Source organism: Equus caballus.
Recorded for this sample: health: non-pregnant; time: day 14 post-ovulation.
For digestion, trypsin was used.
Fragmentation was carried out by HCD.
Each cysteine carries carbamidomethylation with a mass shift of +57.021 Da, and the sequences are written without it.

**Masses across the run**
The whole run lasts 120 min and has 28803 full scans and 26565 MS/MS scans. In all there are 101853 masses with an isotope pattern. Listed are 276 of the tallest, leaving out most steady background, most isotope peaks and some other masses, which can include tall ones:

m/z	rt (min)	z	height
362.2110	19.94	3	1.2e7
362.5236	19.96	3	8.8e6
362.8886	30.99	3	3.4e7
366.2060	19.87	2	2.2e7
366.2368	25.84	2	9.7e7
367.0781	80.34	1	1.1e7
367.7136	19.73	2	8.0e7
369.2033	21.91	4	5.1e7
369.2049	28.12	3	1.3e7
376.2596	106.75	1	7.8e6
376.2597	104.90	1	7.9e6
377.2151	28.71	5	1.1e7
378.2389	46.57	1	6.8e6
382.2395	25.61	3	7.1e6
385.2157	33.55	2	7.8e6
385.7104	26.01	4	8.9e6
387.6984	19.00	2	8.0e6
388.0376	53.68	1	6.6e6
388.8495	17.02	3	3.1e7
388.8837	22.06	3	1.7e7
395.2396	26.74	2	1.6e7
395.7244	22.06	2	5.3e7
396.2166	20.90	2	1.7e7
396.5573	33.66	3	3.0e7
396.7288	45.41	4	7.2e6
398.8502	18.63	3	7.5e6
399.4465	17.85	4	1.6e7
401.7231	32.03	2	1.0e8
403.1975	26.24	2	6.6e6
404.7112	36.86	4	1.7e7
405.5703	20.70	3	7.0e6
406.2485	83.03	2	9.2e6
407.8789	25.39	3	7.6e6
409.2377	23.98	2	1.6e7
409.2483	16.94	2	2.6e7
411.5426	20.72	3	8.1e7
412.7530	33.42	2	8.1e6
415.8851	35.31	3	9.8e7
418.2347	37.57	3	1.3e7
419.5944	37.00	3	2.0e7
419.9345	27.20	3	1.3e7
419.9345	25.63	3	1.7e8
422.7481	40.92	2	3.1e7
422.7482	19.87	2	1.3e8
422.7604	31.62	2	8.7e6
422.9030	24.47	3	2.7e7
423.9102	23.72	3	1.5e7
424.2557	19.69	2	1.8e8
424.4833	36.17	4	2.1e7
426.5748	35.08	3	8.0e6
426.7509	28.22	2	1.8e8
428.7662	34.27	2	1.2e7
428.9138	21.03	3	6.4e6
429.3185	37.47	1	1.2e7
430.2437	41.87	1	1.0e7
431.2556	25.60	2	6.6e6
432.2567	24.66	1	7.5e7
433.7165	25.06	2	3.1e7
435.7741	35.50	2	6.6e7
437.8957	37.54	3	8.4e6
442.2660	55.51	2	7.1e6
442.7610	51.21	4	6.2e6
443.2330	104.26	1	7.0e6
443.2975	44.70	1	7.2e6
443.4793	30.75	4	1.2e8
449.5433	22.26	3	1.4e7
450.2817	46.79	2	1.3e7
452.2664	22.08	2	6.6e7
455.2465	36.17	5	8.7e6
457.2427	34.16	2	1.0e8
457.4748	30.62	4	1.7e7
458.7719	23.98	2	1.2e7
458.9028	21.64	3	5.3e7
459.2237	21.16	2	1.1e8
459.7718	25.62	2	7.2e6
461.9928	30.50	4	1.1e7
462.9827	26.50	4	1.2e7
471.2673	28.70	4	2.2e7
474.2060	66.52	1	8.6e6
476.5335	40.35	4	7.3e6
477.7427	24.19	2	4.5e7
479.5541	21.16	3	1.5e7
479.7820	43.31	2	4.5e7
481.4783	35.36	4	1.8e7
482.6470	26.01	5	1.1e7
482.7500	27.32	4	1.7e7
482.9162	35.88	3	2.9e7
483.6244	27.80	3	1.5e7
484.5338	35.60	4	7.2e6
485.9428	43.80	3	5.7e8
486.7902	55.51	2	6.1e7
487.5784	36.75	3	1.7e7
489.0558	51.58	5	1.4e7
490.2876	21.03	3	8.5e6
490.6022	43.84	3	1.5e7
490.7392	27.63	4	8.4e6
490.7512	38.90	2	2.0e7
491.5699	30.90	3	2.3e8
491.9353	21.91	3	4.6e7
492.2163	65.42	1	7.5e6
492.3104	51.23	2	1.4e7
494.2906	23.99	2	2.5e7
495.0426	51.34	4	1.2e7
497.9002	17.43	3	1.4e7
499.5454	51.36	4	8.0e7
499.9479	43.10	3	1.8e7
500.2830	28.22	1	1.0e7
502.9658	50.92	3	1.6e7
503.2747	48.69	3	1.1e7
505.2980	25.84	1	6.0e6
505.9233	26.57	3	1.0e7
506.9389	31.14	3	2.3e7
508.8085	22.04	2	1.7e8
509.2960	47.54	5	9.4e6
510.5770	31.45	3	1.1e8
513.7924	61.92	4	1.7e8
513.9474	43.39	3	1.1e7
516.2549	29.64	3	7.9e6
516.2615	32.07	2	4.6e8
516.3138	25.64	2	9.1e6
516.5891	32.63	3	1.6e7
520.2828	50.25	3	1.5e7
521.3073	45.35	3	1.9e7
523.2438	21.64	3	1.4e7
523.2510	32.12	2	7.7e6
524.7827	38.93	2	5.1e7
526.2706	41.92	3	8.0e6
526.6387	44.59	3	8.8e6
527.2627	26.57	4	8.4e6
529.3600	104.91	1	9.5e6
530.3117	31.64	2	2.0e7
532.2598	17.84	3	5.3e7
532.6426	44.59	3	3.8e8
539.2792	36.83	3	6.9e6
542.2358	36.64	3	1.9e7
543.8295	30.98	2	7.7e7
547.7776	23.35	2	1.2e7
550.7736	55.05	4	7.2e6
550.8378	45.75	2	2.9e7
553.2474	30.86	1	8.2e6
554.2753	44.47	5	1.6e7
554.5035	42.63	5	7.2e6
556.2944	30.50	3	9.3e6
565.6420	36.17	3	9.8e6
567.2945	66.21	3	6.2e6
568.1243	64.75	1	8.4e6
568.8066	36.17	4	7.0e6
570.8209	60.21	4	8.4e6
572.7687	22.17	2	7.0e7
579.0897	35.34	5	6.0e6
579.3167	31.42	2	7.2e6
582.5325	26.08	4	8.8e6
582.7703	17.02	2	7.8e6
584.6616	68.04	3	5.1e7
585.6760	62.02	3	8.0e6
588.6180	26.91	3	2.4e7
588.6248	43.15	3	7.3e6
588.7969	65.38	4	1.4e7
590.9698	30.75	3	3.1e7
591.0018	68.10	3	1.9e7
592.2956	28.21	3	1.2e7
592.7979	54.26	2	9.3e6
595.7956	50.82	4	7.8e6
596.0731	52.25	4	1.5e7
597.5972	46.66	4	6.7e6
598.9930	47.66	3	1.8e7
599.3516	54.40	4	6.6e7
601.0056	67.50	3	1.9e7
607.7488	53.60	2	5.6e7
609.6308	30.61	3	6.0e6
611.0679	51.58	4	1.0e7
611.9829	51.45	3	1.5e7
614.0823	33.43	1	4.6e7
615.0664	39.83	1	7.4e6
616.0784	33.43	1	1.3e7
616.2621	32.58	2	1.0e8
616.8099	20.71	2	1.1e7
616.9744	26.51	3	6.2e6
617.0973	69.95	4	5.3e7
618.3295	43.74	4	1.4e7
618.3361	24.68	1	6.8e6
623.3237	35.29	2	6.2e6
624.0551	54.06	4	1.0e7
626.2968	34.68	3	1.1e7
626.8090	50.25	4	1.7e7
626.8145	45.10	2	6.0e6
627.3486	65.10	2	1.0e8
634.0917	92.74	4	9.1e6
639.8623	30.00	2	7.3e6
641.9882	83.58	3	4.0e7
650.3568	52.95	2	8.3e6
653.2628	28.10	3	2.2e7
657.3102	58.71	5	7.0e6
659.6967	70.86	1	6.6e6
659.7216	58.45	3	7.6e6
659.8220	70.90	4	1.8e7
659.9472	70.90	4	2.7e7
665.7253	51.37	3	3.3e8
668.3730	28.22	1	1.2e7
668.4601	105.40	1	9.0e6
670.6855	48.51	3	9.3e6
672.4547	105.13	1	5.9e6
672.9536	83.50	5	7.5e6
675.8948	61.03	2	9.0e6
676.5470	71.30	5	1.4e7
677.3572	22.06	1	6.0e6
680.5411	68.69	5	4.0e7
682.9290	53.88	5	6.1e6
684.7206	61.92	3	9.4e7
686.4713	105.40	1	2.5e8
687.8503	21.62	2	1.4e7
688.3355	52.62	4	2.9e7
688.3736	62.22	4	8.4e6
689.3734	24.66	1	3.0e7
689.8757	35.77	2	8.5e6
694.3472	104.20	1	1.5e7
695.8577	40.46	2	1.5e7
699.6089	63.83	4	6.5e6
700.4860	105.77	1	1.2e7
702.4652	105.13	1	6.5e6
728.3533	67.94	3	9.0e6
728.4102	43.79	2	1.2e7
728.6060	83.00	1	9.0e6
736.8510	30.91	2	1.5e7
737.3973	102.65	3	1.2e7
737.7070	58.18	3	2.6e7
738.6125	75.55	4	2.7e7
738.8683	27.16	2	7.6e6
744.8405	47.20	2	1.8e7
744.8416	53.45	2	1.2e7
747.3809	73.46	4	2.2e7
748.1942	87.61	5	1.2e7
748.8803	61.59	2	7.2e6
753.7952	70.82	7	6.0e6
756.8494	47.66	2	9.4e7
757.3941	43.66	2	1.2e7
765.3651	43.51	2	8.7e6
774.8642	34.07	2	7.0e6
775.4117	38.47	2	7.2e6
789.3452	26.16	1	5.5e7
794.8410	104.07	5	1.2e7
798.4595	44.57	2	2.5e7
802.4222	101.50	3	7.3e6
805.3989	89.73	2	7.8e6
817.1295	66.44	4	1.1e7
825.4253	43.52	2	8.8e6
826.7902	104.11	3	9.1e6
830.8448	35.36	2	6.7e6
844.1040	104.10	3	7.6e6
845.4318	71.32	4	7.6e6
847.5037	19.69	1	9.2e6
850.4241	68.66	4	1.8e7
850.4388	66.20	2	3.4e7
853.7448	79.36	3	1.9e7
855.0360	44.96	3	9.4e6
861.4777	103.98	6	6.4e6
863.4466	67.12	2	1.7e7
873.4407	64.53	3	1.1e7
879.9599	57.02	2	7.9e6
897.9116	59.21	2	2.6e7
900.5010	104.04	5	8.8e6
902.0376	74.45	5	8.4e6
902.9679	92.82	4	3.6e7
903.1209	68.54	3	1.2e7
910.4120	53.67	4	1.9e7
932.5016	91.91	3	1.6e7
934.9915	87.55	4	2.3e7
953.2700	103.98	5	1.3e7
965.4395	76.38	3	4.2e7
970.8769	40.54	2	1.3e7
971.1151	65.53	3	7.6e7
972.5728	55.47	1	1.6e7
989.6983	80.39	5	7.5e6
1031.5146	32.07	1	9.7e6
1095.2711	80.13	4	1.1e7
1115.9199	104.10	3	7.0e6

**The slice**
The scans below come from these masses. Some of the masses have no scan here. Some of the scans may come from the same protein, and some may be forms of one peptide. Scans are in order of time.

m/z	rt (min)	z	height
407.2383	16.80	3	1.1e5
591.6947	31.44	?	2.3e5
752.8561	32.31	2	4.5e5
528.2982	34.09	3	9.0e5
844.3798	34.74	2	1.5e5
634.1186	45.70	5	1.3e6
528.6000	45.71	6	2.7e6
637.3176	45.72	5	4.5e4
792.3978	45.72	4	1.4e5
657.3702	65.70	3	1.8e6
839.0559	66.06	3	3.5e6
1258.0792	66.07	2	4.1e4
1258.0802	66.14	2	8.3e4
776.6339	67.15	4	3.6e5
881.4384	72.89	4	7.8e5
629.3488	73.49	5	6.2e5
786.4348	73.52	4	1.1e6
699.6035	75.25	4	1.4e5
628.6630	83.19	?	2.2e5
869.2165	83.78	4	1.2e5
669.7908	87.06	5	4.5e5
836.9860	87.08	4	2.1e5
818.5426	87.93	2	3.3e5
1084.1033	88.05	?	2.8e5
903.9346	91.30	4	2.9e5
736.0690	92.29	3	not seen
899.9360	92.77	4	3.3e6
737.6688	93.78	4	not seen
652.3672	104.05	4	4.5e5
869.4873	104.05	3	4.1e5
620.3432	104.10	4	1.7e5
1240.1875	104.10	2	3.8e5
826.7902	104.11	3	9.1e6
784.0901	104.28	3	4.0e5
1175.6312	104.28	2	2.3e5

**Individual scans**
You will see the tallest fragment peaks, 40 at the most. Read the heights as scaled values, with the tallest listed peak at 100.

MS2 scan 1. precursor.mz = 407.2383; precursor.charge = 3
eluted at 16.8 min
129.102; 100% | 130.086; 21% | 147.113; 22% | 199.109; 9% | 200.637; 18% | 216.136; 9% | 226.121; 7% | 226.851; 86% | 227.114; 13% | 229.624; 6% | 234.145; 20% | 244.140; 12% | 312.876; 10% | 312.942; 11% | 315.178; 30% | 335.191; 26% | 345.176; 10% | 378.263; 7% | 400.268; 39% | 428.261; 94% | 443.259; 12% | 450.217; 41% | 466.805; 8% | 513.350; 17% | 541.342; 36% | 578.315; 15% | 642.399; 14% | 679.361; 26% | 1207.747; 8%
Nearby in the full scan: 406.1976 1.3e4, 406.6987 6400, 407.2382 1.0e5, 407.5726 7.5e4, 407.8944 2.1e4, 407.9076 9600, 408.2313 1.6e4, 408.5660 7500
Fragment matches:
y1-H2O: 129.102
b4: 428.261
y4: 450.217
a4: 400.268
b5: 541.342
b3: 315.178
y6: 679.361
y3: 335.191
y1: 147.113
y1-NH3: 130.086
y2: 234.145
a5: 513.350
y5: 578.315
b6: 642.399
b2-NH3: 227.114
b8^2+: 443.259
b2: 244.140
int. TKD: 345.176
y2-H2O: 216.136
Match: SRALITKDTSK
Match probability: 0.75
Other candidates: other - 0.25

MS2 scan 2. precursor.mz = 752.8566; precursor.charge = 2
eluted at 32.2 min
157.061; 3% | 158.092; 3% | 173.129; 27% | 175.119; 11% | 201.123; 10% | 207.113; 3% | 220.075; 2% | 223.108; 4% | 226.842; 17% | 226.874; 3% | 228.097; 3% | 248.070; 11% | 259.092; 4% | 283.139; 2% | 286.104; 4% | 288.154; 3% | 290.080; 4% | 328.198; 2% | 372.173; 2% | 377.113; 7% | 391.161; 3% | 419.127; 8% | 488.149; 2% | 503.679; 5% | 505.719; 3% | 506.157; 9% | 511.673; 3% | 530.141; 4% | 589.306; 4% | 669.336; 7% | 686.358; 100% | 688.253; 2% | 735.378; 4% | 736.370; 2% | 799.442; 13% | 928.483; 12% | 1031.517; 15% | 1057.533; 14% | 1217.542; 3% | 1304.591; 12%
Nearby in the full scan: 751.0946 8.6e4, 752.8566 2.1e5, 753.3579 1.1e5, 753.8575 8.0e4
Fragment matches:
y6: 686.358
a2: 173.129
y9: 1057.533
y7: 799.442
y11: 1304.591
y8: 928.483
y1: 175.119
int. SC: 248.070
b2: 201.123
int. SCEE: 506.157
int. CEE: 419.127
int. SCE: 377.113
y6-NH3: 669.336
int. CE: 290.080
y5: 589.306
int. EE: 259.092
y1-NH3: 158.092
b3: 288.154
int. EEI: 372.173
int. SC-CO: 220.075
b6-H2O: 688.253
int. PGQ: 283.139
Match: SISCEEIPGQQTR
Match probability: 0.99
Source protein: Complement factor properdin (CFP, F6SP74)

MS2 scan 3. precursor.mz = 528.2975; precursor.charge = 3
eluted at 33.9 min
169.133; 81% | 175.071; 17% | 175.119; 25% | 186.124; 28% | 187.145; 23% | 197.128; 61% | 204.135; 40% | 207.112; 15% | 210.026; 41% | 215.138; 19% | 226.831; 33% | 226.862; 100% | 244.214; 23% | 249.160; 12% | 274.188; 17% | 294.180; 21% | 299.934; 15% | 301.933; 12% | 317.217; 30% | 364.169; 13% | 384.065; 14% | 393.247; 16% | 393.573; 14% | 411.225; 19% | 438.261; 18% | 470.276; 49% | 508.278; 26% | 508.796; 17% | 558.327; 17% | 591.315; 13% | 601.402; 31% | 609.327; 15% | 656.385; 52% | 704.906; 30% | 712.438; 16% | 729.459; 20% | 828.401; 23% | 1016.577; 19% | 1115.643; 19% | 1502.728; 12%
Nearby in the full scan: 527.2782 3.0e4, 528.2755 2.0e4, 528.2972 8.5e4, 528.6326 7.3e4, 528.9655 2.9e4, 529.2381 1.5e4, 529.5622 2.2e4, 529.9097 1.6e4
Fragment matches:
y13^2+: 656.385
y14^3+: 470.276
y2: 204.135
y6: 601.402
y3: 317.217
y14^2+: 704.906
y2-H2O: 186.124
int. PPVVD: 508.278
int. PPV: 294.180
y7: 729.459
y10: 1016.577
int. PVVD: 411.225
y11: 1115.643
y10^2+: 508.796
b2: 175.071
y11^2+: 558.327
int. PPVV: 393.247
y7-NH3: 712.438
int. PPVVDT: 609.327
Match: SSPPVVDTAQGKVLGK
Match probability: 0.99
Source protein: Carboxylic ester hydrolase (LOC100050685, A0A9L0SFT5)

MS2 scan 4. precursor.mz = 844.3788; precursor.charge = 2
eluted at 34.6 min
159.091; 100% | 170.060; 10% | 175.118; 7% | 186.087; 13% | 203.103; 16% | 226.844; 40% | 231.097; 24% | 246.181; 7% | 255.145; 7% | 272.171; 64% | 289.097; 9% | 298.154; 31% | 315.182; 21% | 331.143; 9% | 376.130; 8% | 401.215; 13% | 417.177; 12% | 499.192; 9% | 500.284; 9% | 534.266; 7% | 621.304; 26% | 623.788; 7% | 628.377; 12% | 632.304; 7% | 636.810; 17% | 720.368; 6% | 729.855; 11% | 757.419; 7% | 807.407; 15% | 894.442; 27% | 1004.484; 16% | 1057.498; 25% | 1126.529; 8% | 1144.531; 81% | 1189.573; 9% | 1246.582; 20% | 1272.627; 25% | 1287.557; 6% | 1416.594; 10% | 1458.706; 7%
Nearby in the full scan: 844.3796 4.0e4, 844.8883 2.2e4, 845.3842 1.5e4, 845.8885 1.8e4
Fragment matches:
y2: 272.171
y11: 1246.582
y8: 1004.484
y3: 401.215
y5: 628.377
b13: 1416.594
b3: 331.143
y10: 1189.573
b5: 499.192
y4: 500.284
int. QCS: 376.130
y2-NH3: 255.145
y11^2+: 623.788
y6: 757.419
y1: 175.118
b12: 1287.557
Match: CIGQ[Ammonia-loss]GGQCSEKVEPR
Match probability: 0.90
Source protein: Complement factor properdin (CFP, F6SP74)

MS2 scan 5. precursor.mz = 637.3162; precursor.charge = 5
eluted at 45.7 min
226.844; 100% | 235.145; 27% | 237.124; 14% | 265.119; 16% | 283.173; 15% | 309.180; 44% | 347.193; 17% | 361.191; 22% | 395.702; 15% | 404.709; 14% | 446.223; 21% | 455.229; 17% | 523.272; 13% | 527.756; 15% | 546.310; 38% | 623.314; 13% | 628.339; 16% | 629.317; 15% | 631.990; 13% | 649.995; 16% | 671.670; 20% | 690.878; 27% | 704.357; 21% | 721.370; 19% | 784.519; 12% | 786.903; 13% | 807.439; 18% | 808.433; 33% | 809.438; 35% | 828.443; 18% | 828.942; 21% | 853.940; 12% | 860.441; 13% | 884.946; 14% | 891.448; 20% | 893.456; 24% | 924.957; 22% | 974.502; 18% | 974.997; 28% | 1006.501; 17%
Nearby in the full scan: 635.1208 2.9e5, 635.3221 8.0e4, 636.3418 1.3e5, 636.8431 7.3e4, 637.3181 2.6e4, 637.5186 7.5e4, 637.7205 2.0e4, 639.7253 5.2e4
Fragment matches:
b7^2+: 361.191
y15^2+: 924.957
y17^3+: 704.357
b9-H2O^2+: 446.223
y14-CH4SO^2+ isotope: 828.942
b9-H2O: 891.448
b7: 721.370
y14-CH4SO^2+: 828.443
y16^2+: 1006.501
b9^2+: 455.229
b8-H2O^2+: 395.702
b10-H2O^2+: 527.756
b8^2+: 404.709
y14^2+: 860.441
y13^2+: 786.903
Match: LHRDAGASTYVYEFQHRPSFSSVM[Oxidation]RPK
Match probability: 0.85
Other candidates: other - 0.15
Source protein: Carboxylic ester hydrolase (LOC100050685, A0A9L0SFT5)

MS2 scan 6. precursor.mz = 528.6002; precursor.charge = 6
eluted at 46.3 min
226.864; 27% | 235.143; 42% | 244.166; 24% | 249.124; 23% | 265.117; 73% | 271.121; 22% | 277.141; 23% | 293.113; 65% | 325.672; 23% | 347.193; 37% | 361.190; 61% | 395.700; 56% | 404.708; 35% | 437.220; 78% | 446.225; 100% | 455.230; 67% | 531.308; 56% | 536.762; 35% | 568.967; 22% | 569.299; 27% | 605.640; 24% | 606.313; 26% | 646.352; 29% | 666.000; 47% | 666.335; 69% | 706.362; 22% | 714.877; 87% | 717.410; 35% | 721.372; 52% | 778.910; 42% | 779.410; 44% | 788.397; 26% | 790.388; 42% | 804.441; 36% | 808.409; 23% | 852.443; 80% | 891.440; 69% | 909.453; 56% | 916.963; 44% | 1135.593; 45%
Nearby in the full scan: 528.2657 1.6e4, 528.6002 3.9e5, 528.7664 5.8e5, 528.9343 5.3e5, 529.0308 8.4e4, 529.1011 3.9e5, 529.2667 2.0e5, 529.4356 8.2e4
Against scan 5, the neutral mass is about 15.99 Da lighter. Recurring here: that scan's b7, b7^2+, b8^2+ and b9^2+. Shifted by that mass, divided by the ion's charge: scan 5's y13^2+ to 778.910, y14^2+ to 852.443, y15^2+ to 916.963.
Fragment matches:
b9-H2O^2+: 446.225
y12^2+: 714.877
y14^2+: 852.443
int. TY: 265.117
b9-H2O: 891.440
y16^3+ isotope: 666.335
b9^2+: 455.230
int. YE: 293.113
b7^2+: 361.190
b9: 909.453
b8-H2O^2+: 395.700
y4: 531.308
b7: 721.372
y16^3+: 666.000
y10: 1135.593
y13^2+ isotope: 779.410
y15^2+: 916.963
b8-H2O: 790.388
y13^2+: 778.910
y7: 804.441
y6: 717.410
b10^2+: 536.762
b8^2+: 404.708
y11^2+: 646.352
y2: 244.166
b6^2+: 325.672
b8: 808.409
y12-NH3^2+: 706.362
Match: LHRDAGASTYVYEFQHRPSFSSVMRPK
Match probability: 0.99
Source protein: Carboxylic ester hydrolase (LOC100050685, A0A9L0SFT5)

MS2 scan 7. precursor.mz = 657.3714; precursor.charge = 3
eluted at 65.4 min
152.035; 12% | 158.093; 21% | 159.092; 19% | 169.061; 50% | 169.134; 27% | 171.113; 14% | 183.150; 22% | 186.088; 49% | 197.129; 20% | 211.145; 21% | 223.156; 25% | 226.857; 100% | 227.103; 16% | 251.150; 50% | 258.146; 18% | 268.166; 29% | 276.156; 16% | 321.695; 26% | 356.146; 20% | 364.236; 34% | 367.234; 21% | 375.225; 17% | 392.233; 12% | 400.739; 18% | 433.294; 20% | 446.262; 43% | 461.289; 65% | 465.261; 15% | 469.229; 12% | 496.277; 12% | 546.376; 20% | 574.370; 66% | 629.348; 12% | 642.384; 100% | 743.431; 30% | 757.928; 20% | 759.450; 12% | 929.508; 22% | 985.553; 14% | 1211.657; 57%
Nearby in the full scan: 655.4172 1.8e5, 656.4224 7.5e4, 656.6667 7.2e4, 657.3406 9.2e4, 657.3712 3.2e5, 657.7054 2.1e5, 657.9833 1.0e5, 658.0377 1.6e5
Fragment matches:
y6: 642.384
int. PILHI: 574.370
int. PILH: 461.289
y11: 1211.657
b2-NH3: 169.061
b2: 186.088
y4: 446.262
int. ILH: 364.236
y7: 743.431
int. PVA: 268.166
y6^2+: 321.695
int. PVAV: 367.234
a2: 158.093
int. PEE: 356.146
y2-H2O: 258.146
y3: 375.225
y2: 276.156
b9: 985.553
int. PVAVE: 496.277
int. IPEE: 469.229
b6-NH3: 629.348
b7: 759.450
Match: ANPILHIPEELTPVAVEK
Match probability: 0.90
Source protein: Carboxylic ester hydrolase (LOC100050685, A0A9L0SFT5)

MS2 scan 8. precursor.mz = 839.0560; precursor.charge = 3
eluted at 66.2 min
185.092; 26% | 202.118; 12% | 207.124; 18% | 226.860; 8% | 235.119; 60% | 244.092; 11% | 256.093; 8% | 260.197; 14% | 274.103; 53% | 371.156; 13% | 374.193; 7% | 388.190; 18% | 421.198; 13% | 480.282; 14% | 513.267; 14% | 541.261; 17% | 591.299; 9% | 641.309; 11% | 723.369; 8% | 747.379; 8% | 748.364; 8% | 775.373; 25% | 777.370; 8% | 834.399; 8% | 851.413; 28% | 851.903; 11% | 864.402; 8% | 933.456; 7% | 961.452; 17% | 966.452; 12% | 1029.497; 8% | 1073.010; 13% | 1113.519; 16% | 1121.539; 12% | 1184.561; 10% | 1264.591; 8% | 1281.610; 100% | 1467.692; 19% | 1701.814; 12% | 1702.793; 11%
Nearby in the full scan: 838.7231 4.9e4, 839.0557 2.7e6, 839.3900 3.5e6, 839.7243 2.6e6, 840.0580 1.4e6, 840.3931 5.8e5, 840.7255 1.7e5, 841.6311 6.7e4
Fragment matches:
y11: 1281.610
int. PH: 235.119
b3: 274.103
int. PS: 185.092
y12: 1467.692
int. PH-CO: 207.124
int. PSGEGL: 541.261
y9: 1113.519
y2: 260.197
y4: 480.282
b4: 371.156
y19^2+: 1073.010
int. PHW: 421.198
y20^2+: 1121.539
y8: 966.452
y14: 1701.814
y11^2+: 641.309
int. DQ: 244.092
y10: 1184.561
b3-H2O: 256.093
y18^2+: 1029.497
y7-NH3: 834.399
y6: 723.369
y11-NH3: 1264.591
Match: TGDPSGEGLPHWPAFDQNEGYLK
Match probability: 0.99
Source protein: Carboxylic ester hydrolase (LOC100050685, A0A9L0SFT5)

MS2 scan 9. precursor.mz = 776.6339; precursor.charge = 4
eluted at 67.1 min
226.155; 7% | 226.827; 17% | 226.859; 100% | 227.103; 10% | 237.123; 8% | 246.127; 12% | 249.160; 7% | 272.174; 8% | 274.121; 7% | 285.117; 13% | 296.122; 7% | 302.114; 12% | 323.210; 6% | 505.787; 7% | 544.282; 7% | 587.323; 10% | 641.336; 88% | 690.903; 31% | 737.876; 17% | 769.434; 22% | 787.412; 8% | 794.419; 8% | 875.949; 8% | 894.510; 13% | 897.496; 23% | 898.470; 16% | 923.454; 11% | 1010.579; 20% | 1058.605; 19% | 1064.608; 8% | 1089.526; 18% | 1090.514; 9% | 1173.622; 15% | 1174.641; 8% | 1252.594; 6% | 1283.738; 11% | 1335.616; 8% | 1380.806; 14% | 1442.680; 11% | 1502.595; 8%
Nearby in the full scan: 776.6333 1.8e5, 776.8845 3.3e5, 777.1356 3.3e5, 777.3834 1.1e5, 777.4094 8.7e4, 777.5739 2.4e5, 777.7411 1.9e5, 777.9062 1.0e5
Fragment matches:
y6: 641.336
y8: 897.496
y7: 769.434
y9: 1010.579
b10: 1089.526
y12^2+: 737.876
y10: 1173.622
b3-H2O: 285.117
int. DW: 302.114
y10^2+: 587.323
b12-H2O: 1335.616
y14^2+: 875.949
y13^2+: 794.419
y2: 272.174
int. KP: 226.155
int. DW-CO: 274.121
y9^2+: 505.787
y5: 544.282
b11: 1252.594
Match: SSQSLLRSDDYTYLDWYLQKPGQSPR
Match probability: 0.90
Source protein: Ig-like domain-containing protein (A0A3Q2GTT0)

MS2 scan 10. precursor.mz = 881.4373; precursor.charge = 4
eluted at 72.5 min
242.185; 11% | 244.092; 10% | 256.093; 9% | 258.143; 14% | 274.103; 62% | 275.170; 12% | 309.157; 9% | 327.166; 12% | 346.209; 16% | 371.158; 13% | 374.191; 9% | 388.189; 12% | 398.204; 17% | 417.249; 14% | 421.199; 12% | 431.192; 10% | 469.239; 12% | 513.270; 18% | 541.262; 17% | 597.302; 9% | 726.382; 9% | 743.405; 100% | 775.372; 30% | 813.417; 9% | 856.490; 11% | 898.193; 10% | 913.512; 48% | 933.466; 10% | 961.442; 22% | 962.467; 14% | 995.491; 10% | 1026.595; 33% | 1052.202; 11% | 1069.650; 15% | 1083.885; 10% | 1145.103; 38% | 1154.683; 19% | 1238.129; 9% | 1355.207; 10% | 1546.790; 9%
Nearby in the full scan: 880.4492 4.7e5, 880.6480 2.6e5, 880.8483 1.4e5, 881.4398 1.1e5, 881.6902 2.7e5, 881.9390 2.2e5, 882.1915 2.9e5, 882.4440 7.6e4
Against scan 8, this peptide measures about 1007.57 Da heavier. Recurring here: scan 8's b3 and b4. Shifted by that mass, divided by the ion's charge: that scan's y11^2+ to 1145.103 (y21^2+ here).
Fragment matches:
y7: 743.405
b3: 274.103
y9: 913.512
y21^2+: 1145.103
y10: 1026.595
y11: 1154.683
int. PSGEGL: 541.262
int. PTQA: 398.204
y3: 346.209
y4: 417.249
y2-NH3: 258.143
b4: 371.158
int. PTQAA: 469.239
int. PTQ: 327.166
int. PHW: 421.199
y2: 275.170
int. LK: 242.185
y8: 856.490
y30^3+: 1083.885
y24^2+: 1355.207
int. DQ: 244.092
int. PAFD: 431.192
b3-H2O: 256.093
y7-NH3: 726.382
y22^2+: 1238.129
int. PTQAAQ: 597.302
int. PTQ-H2O: 309.157
Match: TGDPSGEGLPHWPAFDQNEGYLKIGIPTQAAQK
Match probability: 0.90
Source protein: Carboxylic ester hydrolase (LOC100050685, A0A9L0SFT5)

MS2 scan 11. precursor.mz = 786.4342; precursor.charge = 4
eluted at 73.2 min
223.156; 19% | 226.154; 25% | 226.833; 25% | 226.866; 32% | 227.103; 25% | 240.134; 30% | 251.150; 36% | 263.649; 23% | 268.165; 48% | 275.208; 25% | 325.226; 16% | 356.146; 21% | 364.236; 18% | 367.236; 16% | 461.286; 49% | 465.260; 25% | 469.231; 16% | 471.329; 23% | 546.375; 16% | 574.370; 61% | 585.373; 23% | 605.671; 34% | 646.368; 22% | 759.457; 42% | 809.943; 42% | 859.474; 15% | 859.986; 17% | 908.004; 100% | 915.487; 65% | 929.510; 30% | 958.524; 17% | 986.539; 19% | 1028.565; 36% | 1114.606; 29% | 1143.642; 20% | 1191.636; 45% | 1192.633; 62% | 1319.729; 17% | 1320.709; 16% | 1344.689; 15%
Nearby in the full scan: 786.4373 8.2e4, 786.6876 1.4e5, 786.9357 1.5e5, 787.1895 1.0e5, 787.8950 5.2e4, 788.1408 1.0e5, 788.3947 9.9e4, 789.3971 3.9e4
Fragment matches:
y17^2+: 908.004
y9: 915.487
y22^2+: 1192.633
int. PILHI: 574.370
int. PILH: 461.286
int. PVA: 268.165
y11: 1191.636
b7: 759.457
y15^2+: 809.943
int. LH: 251.150
y10: 1028.565
y17^3+: 605.671
b10: 1114.606
int. PE: 227.103
y2: 275.208
y5: 585.373
y4: 471.329
b6: 646.368
int. PEE: 356.146
int. LH-CO: 223.156
y27^3+: 986.539
int. ILH: 364.236
y18^2+: 958.524
y12: 1319.729
int. PVAV: 367.236
int. IPEE: 469.231
int. PVK: 325.226
y16^2+: 859.474
Match: ANPILHIPEELTPVAVEKYLGGTDNPVKK
Match probability: 0.99
Source protein: Carboxylic ester hydrolase (LOC100050685, A0A9L0SFT5)

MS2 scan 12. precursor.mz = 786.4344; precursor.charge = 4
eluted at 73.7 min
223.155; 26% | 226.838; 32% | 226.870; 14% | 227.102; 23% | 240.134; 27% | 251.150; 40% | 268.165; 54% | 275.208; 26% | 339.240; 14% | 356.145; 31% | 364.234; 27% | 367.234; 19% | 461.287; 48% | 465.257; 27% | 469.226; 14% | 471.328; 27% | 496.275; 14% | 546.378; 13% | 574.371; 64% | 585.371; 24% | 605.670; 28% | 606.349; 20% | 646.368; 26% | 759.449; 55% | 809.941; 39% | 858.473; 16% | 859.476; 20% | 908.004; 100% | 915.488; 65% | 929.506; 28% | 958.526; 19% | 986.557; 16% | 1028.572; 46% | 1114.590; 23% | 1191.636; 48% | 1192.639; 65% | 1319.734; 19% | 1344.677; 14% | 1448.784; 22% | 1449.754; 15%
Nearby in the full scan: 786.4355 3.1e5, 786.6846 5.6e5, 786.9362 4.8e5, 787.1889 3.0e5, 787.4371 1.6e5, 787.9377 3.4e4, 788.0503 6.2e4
Same precursor as scan 11. Recurring here: scan 11's y12, y15^2+, y16^2+, y17^2+, y17^3+, y18^2+, y22^2+ and y27^3+.
Fragment matches:
y17^2+: 908.004
y9: 915.488
y22^2+: 1192.639
int. PILHI: 574.371
b7: 759.449
int. PVA: 268.165
int. PILH: 461.287
y11: 1191.636
y10: 1028.572
int. LH: 251.150
y15^2+: 809.941
int. PEE: 356.145
y17^3+: 605.670
y4: 471.328
int. ILH: 364.234
b6: 646.368
y2: 275.208
int. LH-CO: 223.155
y5: 585.371
b10: 1114.590
int. PE: 227.102
y13: 1448.784
y16^2+: 859.476
y18^2+: 958.526
int. PVAV: 367.234
y12: 1319.734
y8: 858.473
y27^3+: 986.557
int. IPEE: 469.226
int. PVAVE: 496.275
Match: ANPILHIPEELTPVAVEKYLGGTDNPVKK
Match probability: 0.99
Source protein: Carboxylic ester hydrolase (LOC100050685, A0A9L0SFT5)

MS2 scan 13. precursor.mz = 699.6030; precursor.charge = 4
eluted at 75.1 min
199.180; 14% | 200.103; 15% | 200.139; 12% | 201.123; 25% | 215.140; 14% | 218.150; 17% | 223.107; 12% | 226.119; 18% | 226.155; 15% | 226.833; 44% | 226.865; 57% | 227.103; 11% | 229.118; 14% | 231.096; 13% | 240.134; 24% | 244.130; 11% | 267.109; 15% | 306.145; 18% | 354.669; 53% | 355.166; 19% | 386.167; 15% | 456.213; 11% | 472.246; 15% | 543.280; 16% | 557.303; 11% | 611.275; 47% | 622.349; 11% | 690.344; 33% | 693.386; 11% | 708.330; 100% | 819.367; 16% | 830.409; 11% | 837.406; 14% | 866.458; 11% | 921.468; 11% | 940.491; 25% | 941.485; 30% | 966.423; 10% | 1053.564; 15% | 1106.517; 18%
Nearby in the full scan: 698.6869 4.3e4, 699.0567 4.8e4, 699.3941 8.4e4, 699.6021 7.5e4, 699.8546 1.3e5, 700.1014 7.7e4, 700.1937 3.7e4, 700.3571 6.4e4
Fragment matches:
y6: 708.330
y6^2+: 354.669
y5: 611.275
b6: 690.344
int. EV-CO: 201.123
b3-H2O: 355.166
b2-H2O: 226.119
b9: 1106.517
y5^2+: 306.145
b5: 543.280
y7-H2O: 819.367
b4: 472.246
y3: 386.167
y2-H2O: 267.109
int. AQ: 200.103
int. EV: 229.118
int. TE: 231.096
int. KA: 200.139
int. PQTE: 456.213
b2-NH3: 227.103
b2: 244.130
y8: 966.423
Match: DKEVAFWTELLAQKAVEEPPQTEH
Match probability: 0.90
Source protein: Carboxylic ester hydrolase (LOC100050685, A0A9L0SFT5)

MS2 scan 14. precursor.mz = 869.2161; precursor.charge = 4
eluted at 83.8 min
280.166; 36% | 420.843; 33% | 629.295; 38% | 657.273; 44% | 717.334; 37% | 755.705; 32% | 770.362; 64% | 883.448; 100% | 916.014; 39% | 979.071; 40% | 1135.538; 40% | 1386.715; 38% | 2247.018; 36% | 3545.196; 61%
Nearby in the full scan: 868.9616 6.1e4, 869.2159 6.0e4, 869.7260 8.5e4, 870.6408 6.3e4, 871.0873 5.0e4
Fragment matches:
b7: 883.448
b6: 770.362
b5: 657.273
y18^2+: 979.071
Match: HEFGWILPTVMGFPLSEGKLDQKTATSLLQK selected as M+2
Match probability: 0.60
Other candidates: other - 0.40
Source protein: Carboxylic ester hydrolase (LOC100050685, A0A9L0SFT5), if the peptide is right

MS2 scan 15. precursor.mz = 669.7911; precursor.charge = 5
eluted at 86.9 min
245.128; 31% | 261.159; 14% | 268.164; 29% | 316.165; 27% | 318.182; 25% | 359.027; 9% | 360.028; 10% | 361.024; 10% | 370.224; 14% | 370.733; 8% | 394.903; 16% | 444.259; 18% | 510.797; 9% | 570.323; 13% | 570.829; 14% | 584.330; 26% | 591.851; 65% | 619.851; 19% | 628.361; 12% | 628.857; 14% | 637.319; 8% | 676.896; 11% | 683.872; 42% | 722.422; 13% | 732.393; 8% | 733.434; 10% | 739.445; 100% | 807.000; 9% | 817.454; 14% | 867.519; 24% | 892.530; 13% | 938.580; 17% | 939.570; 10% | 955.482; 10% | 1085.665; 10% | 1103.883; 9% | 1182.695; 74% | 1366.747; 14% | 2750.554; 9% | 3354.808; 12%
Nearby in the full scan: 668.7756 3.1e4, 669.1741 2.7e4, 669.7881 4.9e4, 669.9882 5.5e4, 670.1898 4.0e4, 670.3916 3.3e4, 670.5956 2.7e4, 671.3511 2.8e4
Fragment matches:
y7: 739.445
y11: 1182.695
y11^2+: 591.851
b13^2+: 683.872
int. PF: 245.128
int. PVA: 268.164
int. PFA: 316.165
b11^2+: 584.330
int. AVF: 318.182
b12^2+: 619.851
int. PFAK: 444.259
y9: 938.580
y11^3+: 394.903
b13: 1366.747
y7^2+: 370.224
b16^2+: 817.454
int. FL: 261.159
y7-NH3: 722.422
y13^2+: 676.896
y14^2+: 733.434
y10: 1085.665
b10^2+: 510.797
b14^2+: 732.393
Match: VLGKHVSLEGFAQPVAVFLGIPFAKPPLGSLR
Match probability: 0.90
Source protein: Carboxylic ester hydrolase (LOC100050685, A0A9L0SFT5)

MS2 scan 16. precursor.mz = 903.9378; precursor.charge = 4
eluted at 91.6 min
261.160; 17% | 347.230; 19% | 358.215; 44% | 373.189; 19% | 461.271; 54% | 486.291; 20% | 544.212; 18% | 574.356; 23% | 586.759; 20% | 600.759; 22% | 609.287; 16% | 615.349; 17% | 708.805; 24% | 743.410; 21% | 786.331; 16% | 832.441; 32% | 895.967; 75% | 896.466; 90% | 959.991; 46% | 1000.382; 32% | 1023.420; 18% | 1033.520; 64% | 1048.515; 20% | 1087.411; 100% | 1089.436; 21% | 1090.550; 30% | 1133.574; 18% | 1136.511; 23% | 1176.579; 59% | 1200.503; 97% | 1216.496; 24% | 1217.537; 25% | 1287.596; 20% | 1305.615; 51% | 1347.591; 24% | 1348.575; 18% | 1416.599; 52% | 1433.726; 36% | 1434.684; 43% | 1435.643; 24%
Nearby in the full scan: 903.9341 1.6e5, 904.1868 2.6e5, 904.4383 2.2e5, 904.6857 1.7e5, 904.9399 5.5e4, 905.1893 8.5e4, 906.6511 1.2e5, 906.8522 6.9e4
Fragment matches:
b9: 1087.411
b10: 1200.503
y16^2+ isotope: 896.466
y16^2+: 895.967
y19^2+: 1033.520
y11: 1176.579
y4: 461.271
b12-H2O: 1416.599
y12: 1305.615
y18^2+: 959.991
int. PFL: 358.215
y13: 1433.726
y7: 832.441
b12-H2O^2+: 708.805
b11: 1347.591
y5: 574.356
b10^2+: 600.759
y12-H2O: 1287.596
y9: 1048.515
y3: 347.230
int. FGAP: 373.189
y21^2+: 1133.574
b9^2+: 544.212
b9-CH4SO: 1023.420
int. LF: 261.160
int. PFLKE: 615.349
b6: 786.331
Match: TVM[Oxidation]WDHGDELFSLFGAPFLKEGASEEEINLSK
Match probability: 0.85
Other candidates: other - 0.15
Source protein: Carboxylic ester hydrolase (LOC100050685, A0A9L0SFT5)

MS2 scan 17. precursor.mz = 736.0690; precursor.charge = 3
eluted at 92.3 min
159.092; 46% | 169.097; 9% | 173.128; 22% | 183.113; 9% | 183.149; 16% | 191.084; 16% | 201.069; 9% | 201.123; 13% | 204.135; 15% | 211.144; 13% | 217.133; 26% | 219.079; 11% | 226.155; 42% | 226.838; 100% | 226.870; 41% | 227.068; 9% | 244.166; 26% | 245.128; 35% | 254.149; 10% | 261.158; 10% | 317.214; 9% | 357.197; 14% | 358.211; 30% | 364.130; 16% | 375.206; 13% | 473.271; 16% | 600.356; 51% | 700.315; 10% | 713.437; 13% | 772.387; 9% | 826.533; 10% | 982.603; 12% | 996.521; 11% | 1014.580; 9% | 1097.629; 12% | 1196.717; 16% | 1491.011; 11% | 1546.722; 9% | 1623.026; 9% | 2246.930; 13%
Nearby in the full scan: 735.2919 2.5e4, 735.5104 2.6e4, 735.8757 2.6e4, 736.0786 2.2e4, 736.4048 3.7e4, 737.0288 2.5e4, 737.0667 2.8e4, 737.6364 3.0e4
Fragment matches:
y5: 600.356
y2-H2O: 226.155
int. PFL: 358.211
y2: 244.166
b3-H2O: 364.130
a2: 191.084
y11: 1196.717
y3-H2O: 357.197
y3: 375.206
y6: 713.437
y10: 1097.629
y9: 982.603
b2: 219.079
y7: 826.533
b2-H2O: 201.069
Match: MSYPFLATVVDGVLLPKMPK
Match probability: 0.90
Source protein: Carboxylic ester hydrolase (LOC100050685, A0A9L0SFT5)

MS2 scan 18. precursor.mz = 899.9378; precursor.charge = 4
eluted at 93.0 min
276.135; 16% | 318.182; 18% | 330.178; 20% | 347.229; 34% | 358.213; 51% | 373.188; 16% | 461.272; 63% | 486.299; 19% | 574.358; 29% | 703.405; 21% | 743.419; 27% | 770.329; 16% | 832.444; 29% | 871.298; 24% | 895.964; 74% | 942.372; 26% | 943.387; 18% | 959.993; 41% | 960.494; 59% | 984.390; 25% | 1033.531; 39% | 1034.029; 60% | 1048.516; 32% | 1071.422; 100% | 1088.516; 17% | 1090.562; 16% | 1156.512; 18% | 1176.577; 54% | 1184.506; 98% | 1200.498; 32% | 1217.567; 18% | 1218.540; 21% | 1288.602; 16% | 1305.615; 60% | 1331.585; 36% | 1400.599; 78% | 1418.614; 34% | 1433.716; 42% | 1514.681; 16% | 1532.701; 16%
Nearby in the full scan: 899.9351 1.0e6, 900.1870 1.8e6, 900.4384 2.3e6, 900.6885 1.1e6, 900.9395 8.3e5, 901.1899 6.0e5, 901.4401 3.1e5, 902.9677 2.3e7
Compared with scan 16, the neutral mass is about 16.00 Da lighter. Recurring here: scan 16's y7, y9, y11, y12, y13, y16^2+, y18^2+ and y19^2+. Moved by the same mass: that scan's b6 to 770.329, b9 to 1071.422, b10 to 1184.506, b11 to 1331.585.
Fragment matches:
b9: 1071.422
b10: 1184.506
b12-H2O: 1400.599
y16^2+: 895.964
y4: 461.272
y19^2+ isotope: 1034.029
y12: 1305.615
y18^2+ isotope: 960.494
y11: 1176.577
int. PFL: 358.213
y13: 1433.716
y18^2+: 959.993
y19^2+: 1033.531
b11: 1331.585
y3: 347.229
b12: 1418.614
y9: 1048.516
y5: 574.358
y7: 832.444
b8: 942.372
y6: 703.405
int. LFG: 318.182
a10: 1156.512
int. FGA: 276.135
y12-NH3: 1288.602
int. FGAP: 373.188
b6: 770.329
Match: TVMWDHGDELFSLFGAPFLKEGASEEEINLSK
Match probability: 0.99
Source protein: Carboxylic ester hydrolase (LOC100050685, A0A9L0SFT5)

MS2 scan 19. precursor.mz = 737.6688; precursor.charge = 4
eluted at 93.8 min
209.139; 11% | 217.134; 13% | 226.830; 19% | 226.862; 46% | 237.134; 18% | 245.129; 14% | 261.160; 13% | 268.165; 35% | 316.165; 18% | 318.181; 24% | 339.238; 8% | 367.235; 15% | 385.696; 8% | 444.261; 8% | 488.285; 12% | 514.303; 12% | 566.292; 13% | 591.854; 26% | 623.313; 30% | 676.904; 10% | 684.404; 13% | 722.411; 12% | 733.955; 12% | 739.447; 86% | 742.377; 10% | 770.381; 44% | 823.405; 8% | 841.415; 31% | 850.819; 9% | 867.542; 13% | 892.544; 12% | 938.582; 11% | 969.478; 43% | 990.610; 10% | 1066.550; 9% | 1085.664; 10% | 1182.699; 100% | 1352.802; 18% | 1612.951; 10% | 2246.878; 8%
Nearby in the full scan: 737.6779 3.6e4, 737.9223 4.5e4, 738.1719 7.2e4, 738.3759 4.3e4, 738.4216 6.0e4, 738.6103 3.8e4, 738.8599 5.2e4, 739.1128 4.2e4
Compared with scan 15, this peptide measures about 397.27 Da lighter. Recurring here: scan 15's y7, y9, y11, y11^2+ and y13^2+. Shifted by that mass, divided by the ion's charge: that scan's b11^2+ to 385.696 (b7^2+ here), b13 to 969.478 (b9 here).
Fragment matches:
y11: 1182.699
y7: 739.447
b7: 770.381
b9: 969.478
int. PVA: 268.165
b8: 841.415
b6: 623.313
y11^2+: 591.854
int. AVF: 318.181
b2: 237.134
y13: 1352.802
int. PFA: 316.165
int. PVAV: 367.235
int. PF: 245.129
int. FL: 261.160
int. PF-CO: 217.134
b5: 566.292
y8: 867.542
int. PVAVF: 514.303
y7-NH3: 722.411
y9: 938.582
a2: 209.139
y15: 1612.951
y13^2+: 676.904
int. PFAK: 444.261
b8-H2O: 823.405
b7^2+: 385.696
Match: HVSLEGFAQPVAVFLGIPFAKPPLGSLR
Match probability: 0.99
Source protein: Carboxylic ester hydrolase (LOC100050685, A0A9L0SFT5)

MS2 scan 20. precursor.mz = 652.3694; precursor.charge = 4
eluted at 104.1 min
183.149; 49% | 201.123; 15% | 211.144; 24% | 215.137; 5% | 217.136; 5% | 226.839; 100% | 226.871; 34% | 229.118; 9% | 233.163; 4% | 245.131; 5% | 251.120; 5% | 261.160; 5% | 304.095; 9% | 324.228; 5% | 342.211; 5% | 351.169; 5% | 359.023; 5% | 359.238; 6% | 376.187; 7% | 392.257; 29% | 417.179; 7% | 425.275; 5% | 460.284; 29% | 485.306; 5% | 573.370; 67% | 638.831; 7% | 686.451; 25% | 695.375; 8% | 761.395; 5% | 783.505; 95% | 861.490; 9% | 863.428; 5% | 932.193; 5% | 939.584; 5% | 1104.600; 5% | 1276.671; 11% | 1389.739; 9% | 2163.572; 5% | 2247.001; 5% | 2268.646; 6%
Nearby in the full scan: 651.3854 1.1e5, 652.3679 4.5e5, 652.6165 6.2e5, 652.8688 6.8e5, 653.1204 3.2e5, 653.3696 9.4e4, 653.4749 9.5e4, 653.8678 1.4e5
Fragment matches:
y7: 783.505
y5: 573.370
int. PI-CO: 183.149
y4: 460.284
y7^2+: 392.257
y6: 686.451
int. PI: 211.144
int. DL-CO: 201.123
b12: 1389.739
int. MGD: 304.095
int. DL: 229.118
b12^2+: 695.375
b11^2+: 638.831
int. DLMG: 417.179
int. DLF: 376.187
y3: 359.238
int. LM-CO: 217.136
int. IT: 215.137
int. PII: 324.228
y3-NH3: 342.211
b9: 1104.600
y9: 939.584
b4: 485.306
int. LM: 245.131
int. PIIT: 425.275
int. LF: 261.160
int. LF-CO: 233.163
Match: KKDLFLDLMGDLMFGVPIITLAR
Match probability: 0.90
Source protein: Carboxylic ester hydrolase (LOC100050685, A0A9L0SFT5)

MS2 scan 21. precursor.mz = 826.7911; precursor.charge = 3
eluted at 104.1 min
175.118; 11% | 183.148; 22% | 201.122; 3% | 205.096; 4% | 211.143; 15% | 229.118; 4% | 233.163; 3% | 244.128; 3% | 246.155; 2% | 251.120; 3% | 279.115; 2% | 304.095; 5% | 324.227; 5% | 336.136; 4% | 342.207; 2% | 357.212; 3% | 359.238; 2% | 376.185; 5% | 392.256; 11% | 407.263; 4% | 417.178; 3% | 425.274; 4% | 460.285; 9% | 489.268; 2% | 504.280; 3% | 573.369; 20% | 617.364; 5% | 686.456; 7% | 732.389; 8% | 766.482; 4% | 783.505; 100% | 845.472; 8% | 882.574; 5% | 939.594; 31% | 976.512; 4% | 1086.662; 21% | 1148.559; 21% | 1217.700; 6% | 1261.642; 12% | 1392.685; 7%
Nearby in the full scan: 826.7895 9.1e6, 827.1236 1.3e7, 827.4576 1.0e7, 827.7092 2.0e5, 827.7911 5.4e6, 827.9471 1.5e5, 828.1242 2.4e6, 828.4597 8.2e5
Relative to scan 20, the neutral mass is about 128.10 Da lighter. Recurring here: that scan's y3, y4, y5, y6, y7, y7^2+ and y9. Moved by the same mass: scan 20's b4 to 357.212 (b3 here), b9 to 976.512 (b8 here), b12 to 1261.642 (b11 here).
Fragment matches:
y7: 783.505
y9: 939.594
int. PI-CO: 183.148
b10: 1148.559
y10: 1086.662
y5: 573.369
int. PI: 211.143
b11: 1261.642
y7^2+: 392.256
y1: 175.118
y4: 460.285
b7: 845.472
b6: 732.389
y6: 686.456
b12: 1392.685
y11: 1217.700
y8: 882.574
b5: 617.364
int. MGD: 304.095
int. DLF: 376.185
int. PII: 324.227
b8: 976.512
int. FG: 205.096
int. PIIT: 425.274
int. MFG: 336.136
int. DL: 229.118
y7-NH3: 766.482
int. MF-CO: 251.120
b2: 244.128
b3: 357.212
int. DL-CO: 201.122
b4: 504.280
int. DLMG: 417.178
int. MF: 279.115
y3: 359.238
int. DLFL: 489.268
y2: 246.155
Match: KDLFLDLMGDLMFGVPIITLAR
Match probability: 0.99
Source protein: Carboxylic ester hydrolase (LOC100050685, A0A9L0SFT5)

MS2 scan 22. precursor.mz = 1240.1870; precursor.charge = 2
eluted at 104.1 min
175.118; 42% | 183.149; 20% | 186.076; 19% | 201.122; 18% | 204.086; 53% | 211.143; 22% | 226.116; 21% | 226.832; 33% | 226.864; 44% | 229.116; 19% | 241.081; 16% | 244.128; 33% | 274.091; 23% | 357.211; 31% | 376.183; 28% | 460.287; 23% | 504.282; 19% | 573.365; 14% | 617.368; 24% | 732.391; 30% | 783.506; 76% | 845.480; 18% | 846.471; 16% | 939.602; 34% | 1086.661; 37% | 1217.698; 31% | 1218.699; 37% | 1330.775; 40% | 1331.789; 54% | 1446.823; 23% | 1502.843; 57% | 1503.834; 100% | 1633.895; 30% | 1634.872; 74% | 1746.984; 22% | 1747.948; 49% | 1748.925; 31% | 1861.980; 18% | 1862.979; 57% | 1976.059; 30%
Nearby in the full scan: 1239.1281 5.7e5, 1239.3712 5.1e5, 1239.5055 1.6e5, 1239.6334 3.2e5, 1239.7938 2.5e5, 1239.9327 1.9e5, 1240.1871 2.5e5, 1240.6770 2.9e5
Fragment matches:
y14 isotope: 1503.834
y7: 783.506
y14: 1502.843
y17 isotope: 1862.979
y12 isotope: 1331.789
y1: 175.118
y12: 1330.775
y11 isotope: 1218.699
y10: 1086.661
y9: 939.602
b2: 244.128
y11: 1217.698
b3: 357.211
b6: 732.391
y15: 1633.895
int. DLF: 376.183
b5: 617.368
y4: 460.287
int. PI: 211.143
y16: 1746.984
b2-H2O: 226.116
int. PI-CO: 183.149
int. DL: 229.116
b4: 504.282
int. DL-CO: 201.122
b7: 845.480
y17: 1861.980
y5: 573.365
Match: KDLFLDLMGDLMFGVPIITLAR selected as M+1
Match probability: 0.99
Source protein: Carboxylic ester hydrolase (LOC100050685, A0A9L0SFT5)

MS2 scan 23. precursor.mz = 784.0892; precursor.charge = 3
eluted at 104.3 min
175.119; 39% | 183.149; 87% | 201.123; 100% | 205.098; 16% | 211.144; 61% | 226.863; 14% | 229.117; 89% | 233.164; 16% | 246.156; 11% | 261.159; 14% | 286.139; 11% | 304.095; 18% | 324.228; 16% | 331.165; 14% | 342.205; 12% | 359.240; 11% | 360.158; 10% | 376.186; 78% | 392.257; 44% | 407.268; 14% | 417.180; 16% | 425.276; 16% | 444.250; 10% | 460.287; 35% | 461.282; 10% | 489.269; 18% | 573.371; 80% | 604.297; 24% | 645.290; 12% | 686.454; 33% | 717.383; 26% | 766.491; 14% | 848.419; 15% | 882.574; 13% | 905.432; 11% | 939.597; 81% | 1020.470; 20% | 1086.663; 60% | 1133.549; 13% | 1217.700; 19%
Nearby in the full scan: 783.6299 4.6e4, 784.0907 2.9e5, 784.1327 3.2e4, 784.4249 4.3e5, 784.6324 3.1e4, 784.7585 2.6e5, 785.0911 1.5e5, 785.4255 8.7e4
Against scan 21, the neutral mass is about 128.11 Da lighter. The peaks in common include scan 21's y4, y5, y6, y7^2+, y8, y9, y10 and y11. Moved by the same mass: that scan's b5 to 489.269 (b4 here), b6 to 604.297 (b5 here), b7 to 717.383 (b6 here), b8 to 848.419 (b7 here), b10 to 1020.470 (b9 here).
Fragment matches:
a2: 201.123
b2: 229.117
int. PI-CO: 183.149
y9: 939.597
y5: 573.371
b3: 376.186
int. PI: 211.144
y10: 1086.663
y7^2+: 392.257
y1: 175.119
y4: 460.287
y6: 686.454
b6: 717.383
b5: 604.297
b9: 1020.470
y11: 1217.700
b4: 489.269
int. MGD: 304.095
int. DLMG: 417.180
int. FG: 205.098
int. PIIT: 425.276
int. LF-CO: 233.164
int. PII: 324.228
b7: 848.419
int. LF: 261.159
b10: 1133.549
y8: 882.574
y3: 359.240
y2: 246.156
int. GDL: 286.139
int. DLM: 360.158
Match: DLFLDLMGDLMFGVPIITLAR
Match probability: 0.99
Source protein: Carboxylic ester hydrolase (LOC100050685, A0A9L0SFT5)

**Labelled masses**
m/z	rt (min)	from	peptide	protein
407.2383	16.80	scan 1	SRALITKDTSK (uncertain)	-
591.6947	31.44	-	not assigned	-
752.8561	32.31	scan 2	SISCEEIPGQQTR	CFP
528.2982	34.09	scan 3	SSPPVVDTAQGKVLGK	Carboxylic ester hydrolase (A0A9L0SFT5)
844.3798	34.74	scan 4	CIGQ[Ammonia-loss]GGQCSEKVEPR	CFP
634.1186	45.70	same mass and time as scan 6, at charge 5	LHRDAGASTYVYEFQHRPSFSSVMRPK	Carboxylic ester hydrolase (A0A9L0SFT5)
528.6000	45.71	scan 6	LHRDAGASTYVYEFQHRPSFSSVMRPK	Carboxylic ester hydrolase (A0A9L0SFT5)
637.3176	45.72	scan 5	LHRDAGASTYVYEFQHRPSFSSVM[Oxidation]RPK	Carboxylic ester hydrolase (A0A9L0SFT5)
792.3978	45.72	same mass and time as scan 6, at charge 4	LHRDAGASTYVYEFQHRPSFSSVMRPK	Carboxylic ester hydrolase (A0A9L0SFT5)
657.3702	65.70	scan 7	ANPILHIPEELTPVAVEK	Carboxylic ester hydrolase (A0A9L0SFT5)
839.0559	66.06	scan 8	TGDPSGEGLPHWPAFDQNEGYLK	Carboxylic ester hydrolase (A0A9L0SFT5)
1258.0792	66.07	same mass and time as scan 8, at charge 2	TGDPSGEGLPHWPAFDQNEGYLK	Carboxylic ester hydrolase (A0A9L0SFT5)
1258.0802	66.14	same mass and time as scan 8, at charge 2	TGDPSGEGLPHWPAFDQNEGYLK	Carboxylic ester hydrolase (A0A9L0SFT5)
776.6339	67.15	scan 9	SSQSLLRSDDYTYLDWYLQKPGQSPR	Ig-like domain-containing protein (A0A3Q2GTT0)
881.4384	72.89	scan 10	TGDPSGEGLPHWPAFDQNEGYLKIGIPTQAAQK	Carboxylic ester hydrolase (A0A9L0SFT5)
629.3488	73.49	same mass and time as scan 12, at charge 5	ANPILHIPEELTPVAVEKYLGGTDNPVKK	Carboxylic ester hydrolase (A0A9L0SFT5)
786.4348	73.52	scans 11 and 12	ANPILHIPEELTPVAVEKYLGGTDNPVKK	Carboxylic ester hydrolase (A0A9L0SFT5)
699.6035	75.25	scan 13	DKEVAFWTELLAQKAVEEPPQTEH	Carboxylic ester hydrolase (A0A9L0SFT5)
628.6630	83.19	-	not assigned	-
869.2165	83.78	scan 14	HEFGWILPTVMGFPLSEGKLDQKTATSLLQK selected as M+2 (uncertain)	Carboxylic ester hydrolase (A0A9L0SFT5), if the peptide is right
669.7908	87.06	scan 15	VLGKHVSLEGFAQPVAVFLGIPFAKPPLGSLR	Carboxylic ester hydrolase (A0A9L0SFT5)
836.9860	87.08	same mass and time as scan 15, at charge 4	VLGKHVSLEGFAQPVAVFLGIPFAKPPLGSLR	Carboxylic ester hydrolase (A0A9L0SFT5)
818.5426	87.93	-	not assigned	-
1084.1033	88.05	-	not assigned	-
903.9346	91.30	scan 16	TVM[Oxidation]WDHGDELFSLFGAPFLKEGASEEEINLSK	Carboxylic ester hydrolase (A0A9L0SFT5)
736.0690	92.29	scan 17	MSYPFLATVVDGVLLPKMPK	Carboxylic ester hydrolase (A0A9L0SFT5)
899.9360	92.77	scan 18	TVMWDHGDELFSLFGAPFLKEGASEEEINLSK	Carboxylic ester hydrolase (A0A9L0SFT5)
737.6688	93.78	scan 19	HVSLEGFAQPVAVFLGIPFAKPPLGSLR	Carboxylic ester hydrolase (A0A9L0SFT5)
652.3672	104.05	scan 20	KKDLFLDLMGDLMFGVPIITLAR	Carboxylic ester hydrolase (A0A9L0SFT5)
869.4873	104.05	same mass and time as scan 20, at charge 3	KKDLFLDLMGDLMFGVPIITLAR	Carboxylic ester hydrolase (A0A9L0SFT5)
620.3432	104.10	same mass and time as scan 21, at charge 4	KDLFLDLMGDLMFGVPIITLAR	Carboxylic ester hydrolase (A0A9L0SFT5)
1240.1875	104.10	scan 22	KDLFLDLMGDLMFGVPIITLAR selected as M+1	Carboxylic ester hydrolase (A0A9L0SFT5)
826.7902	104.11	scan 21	KDLFLDLMGDLMFGVPIITLAR	Carboxylic ester hydrolase (A0A9L0SFT5)
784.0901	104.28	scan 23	DLFLDLMGDLMFGVPIITLAR	Carboxylic ester hydrolase (A0A9L0SFT5)
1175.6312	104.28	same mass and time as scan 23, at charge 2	DLFLDLMGDLMFGVPIITLAR	Carboxylic ester hydrolase (A0A9L0SFT5)

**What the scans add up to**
- Scans 2 and 4: 2 peptides of Complement factor properdin (CFP, F6SP74). These scans cover residues 103-117 and 333-345 of its 468 residues.
- Scans 3, 5, 6, 7, 8, 10, 11, 12, 13, 15, 16, 17, 18, 19, 20, 21, 22 and 23: 14 peptides of Carboxylic ester hydrolase (LOC100050685, A0A9L0SFT5). These scans cover residues 22-65, 301-320, 371-480, 492-524 and 527-550 of its 550 residues. Scan 14 may belong here too.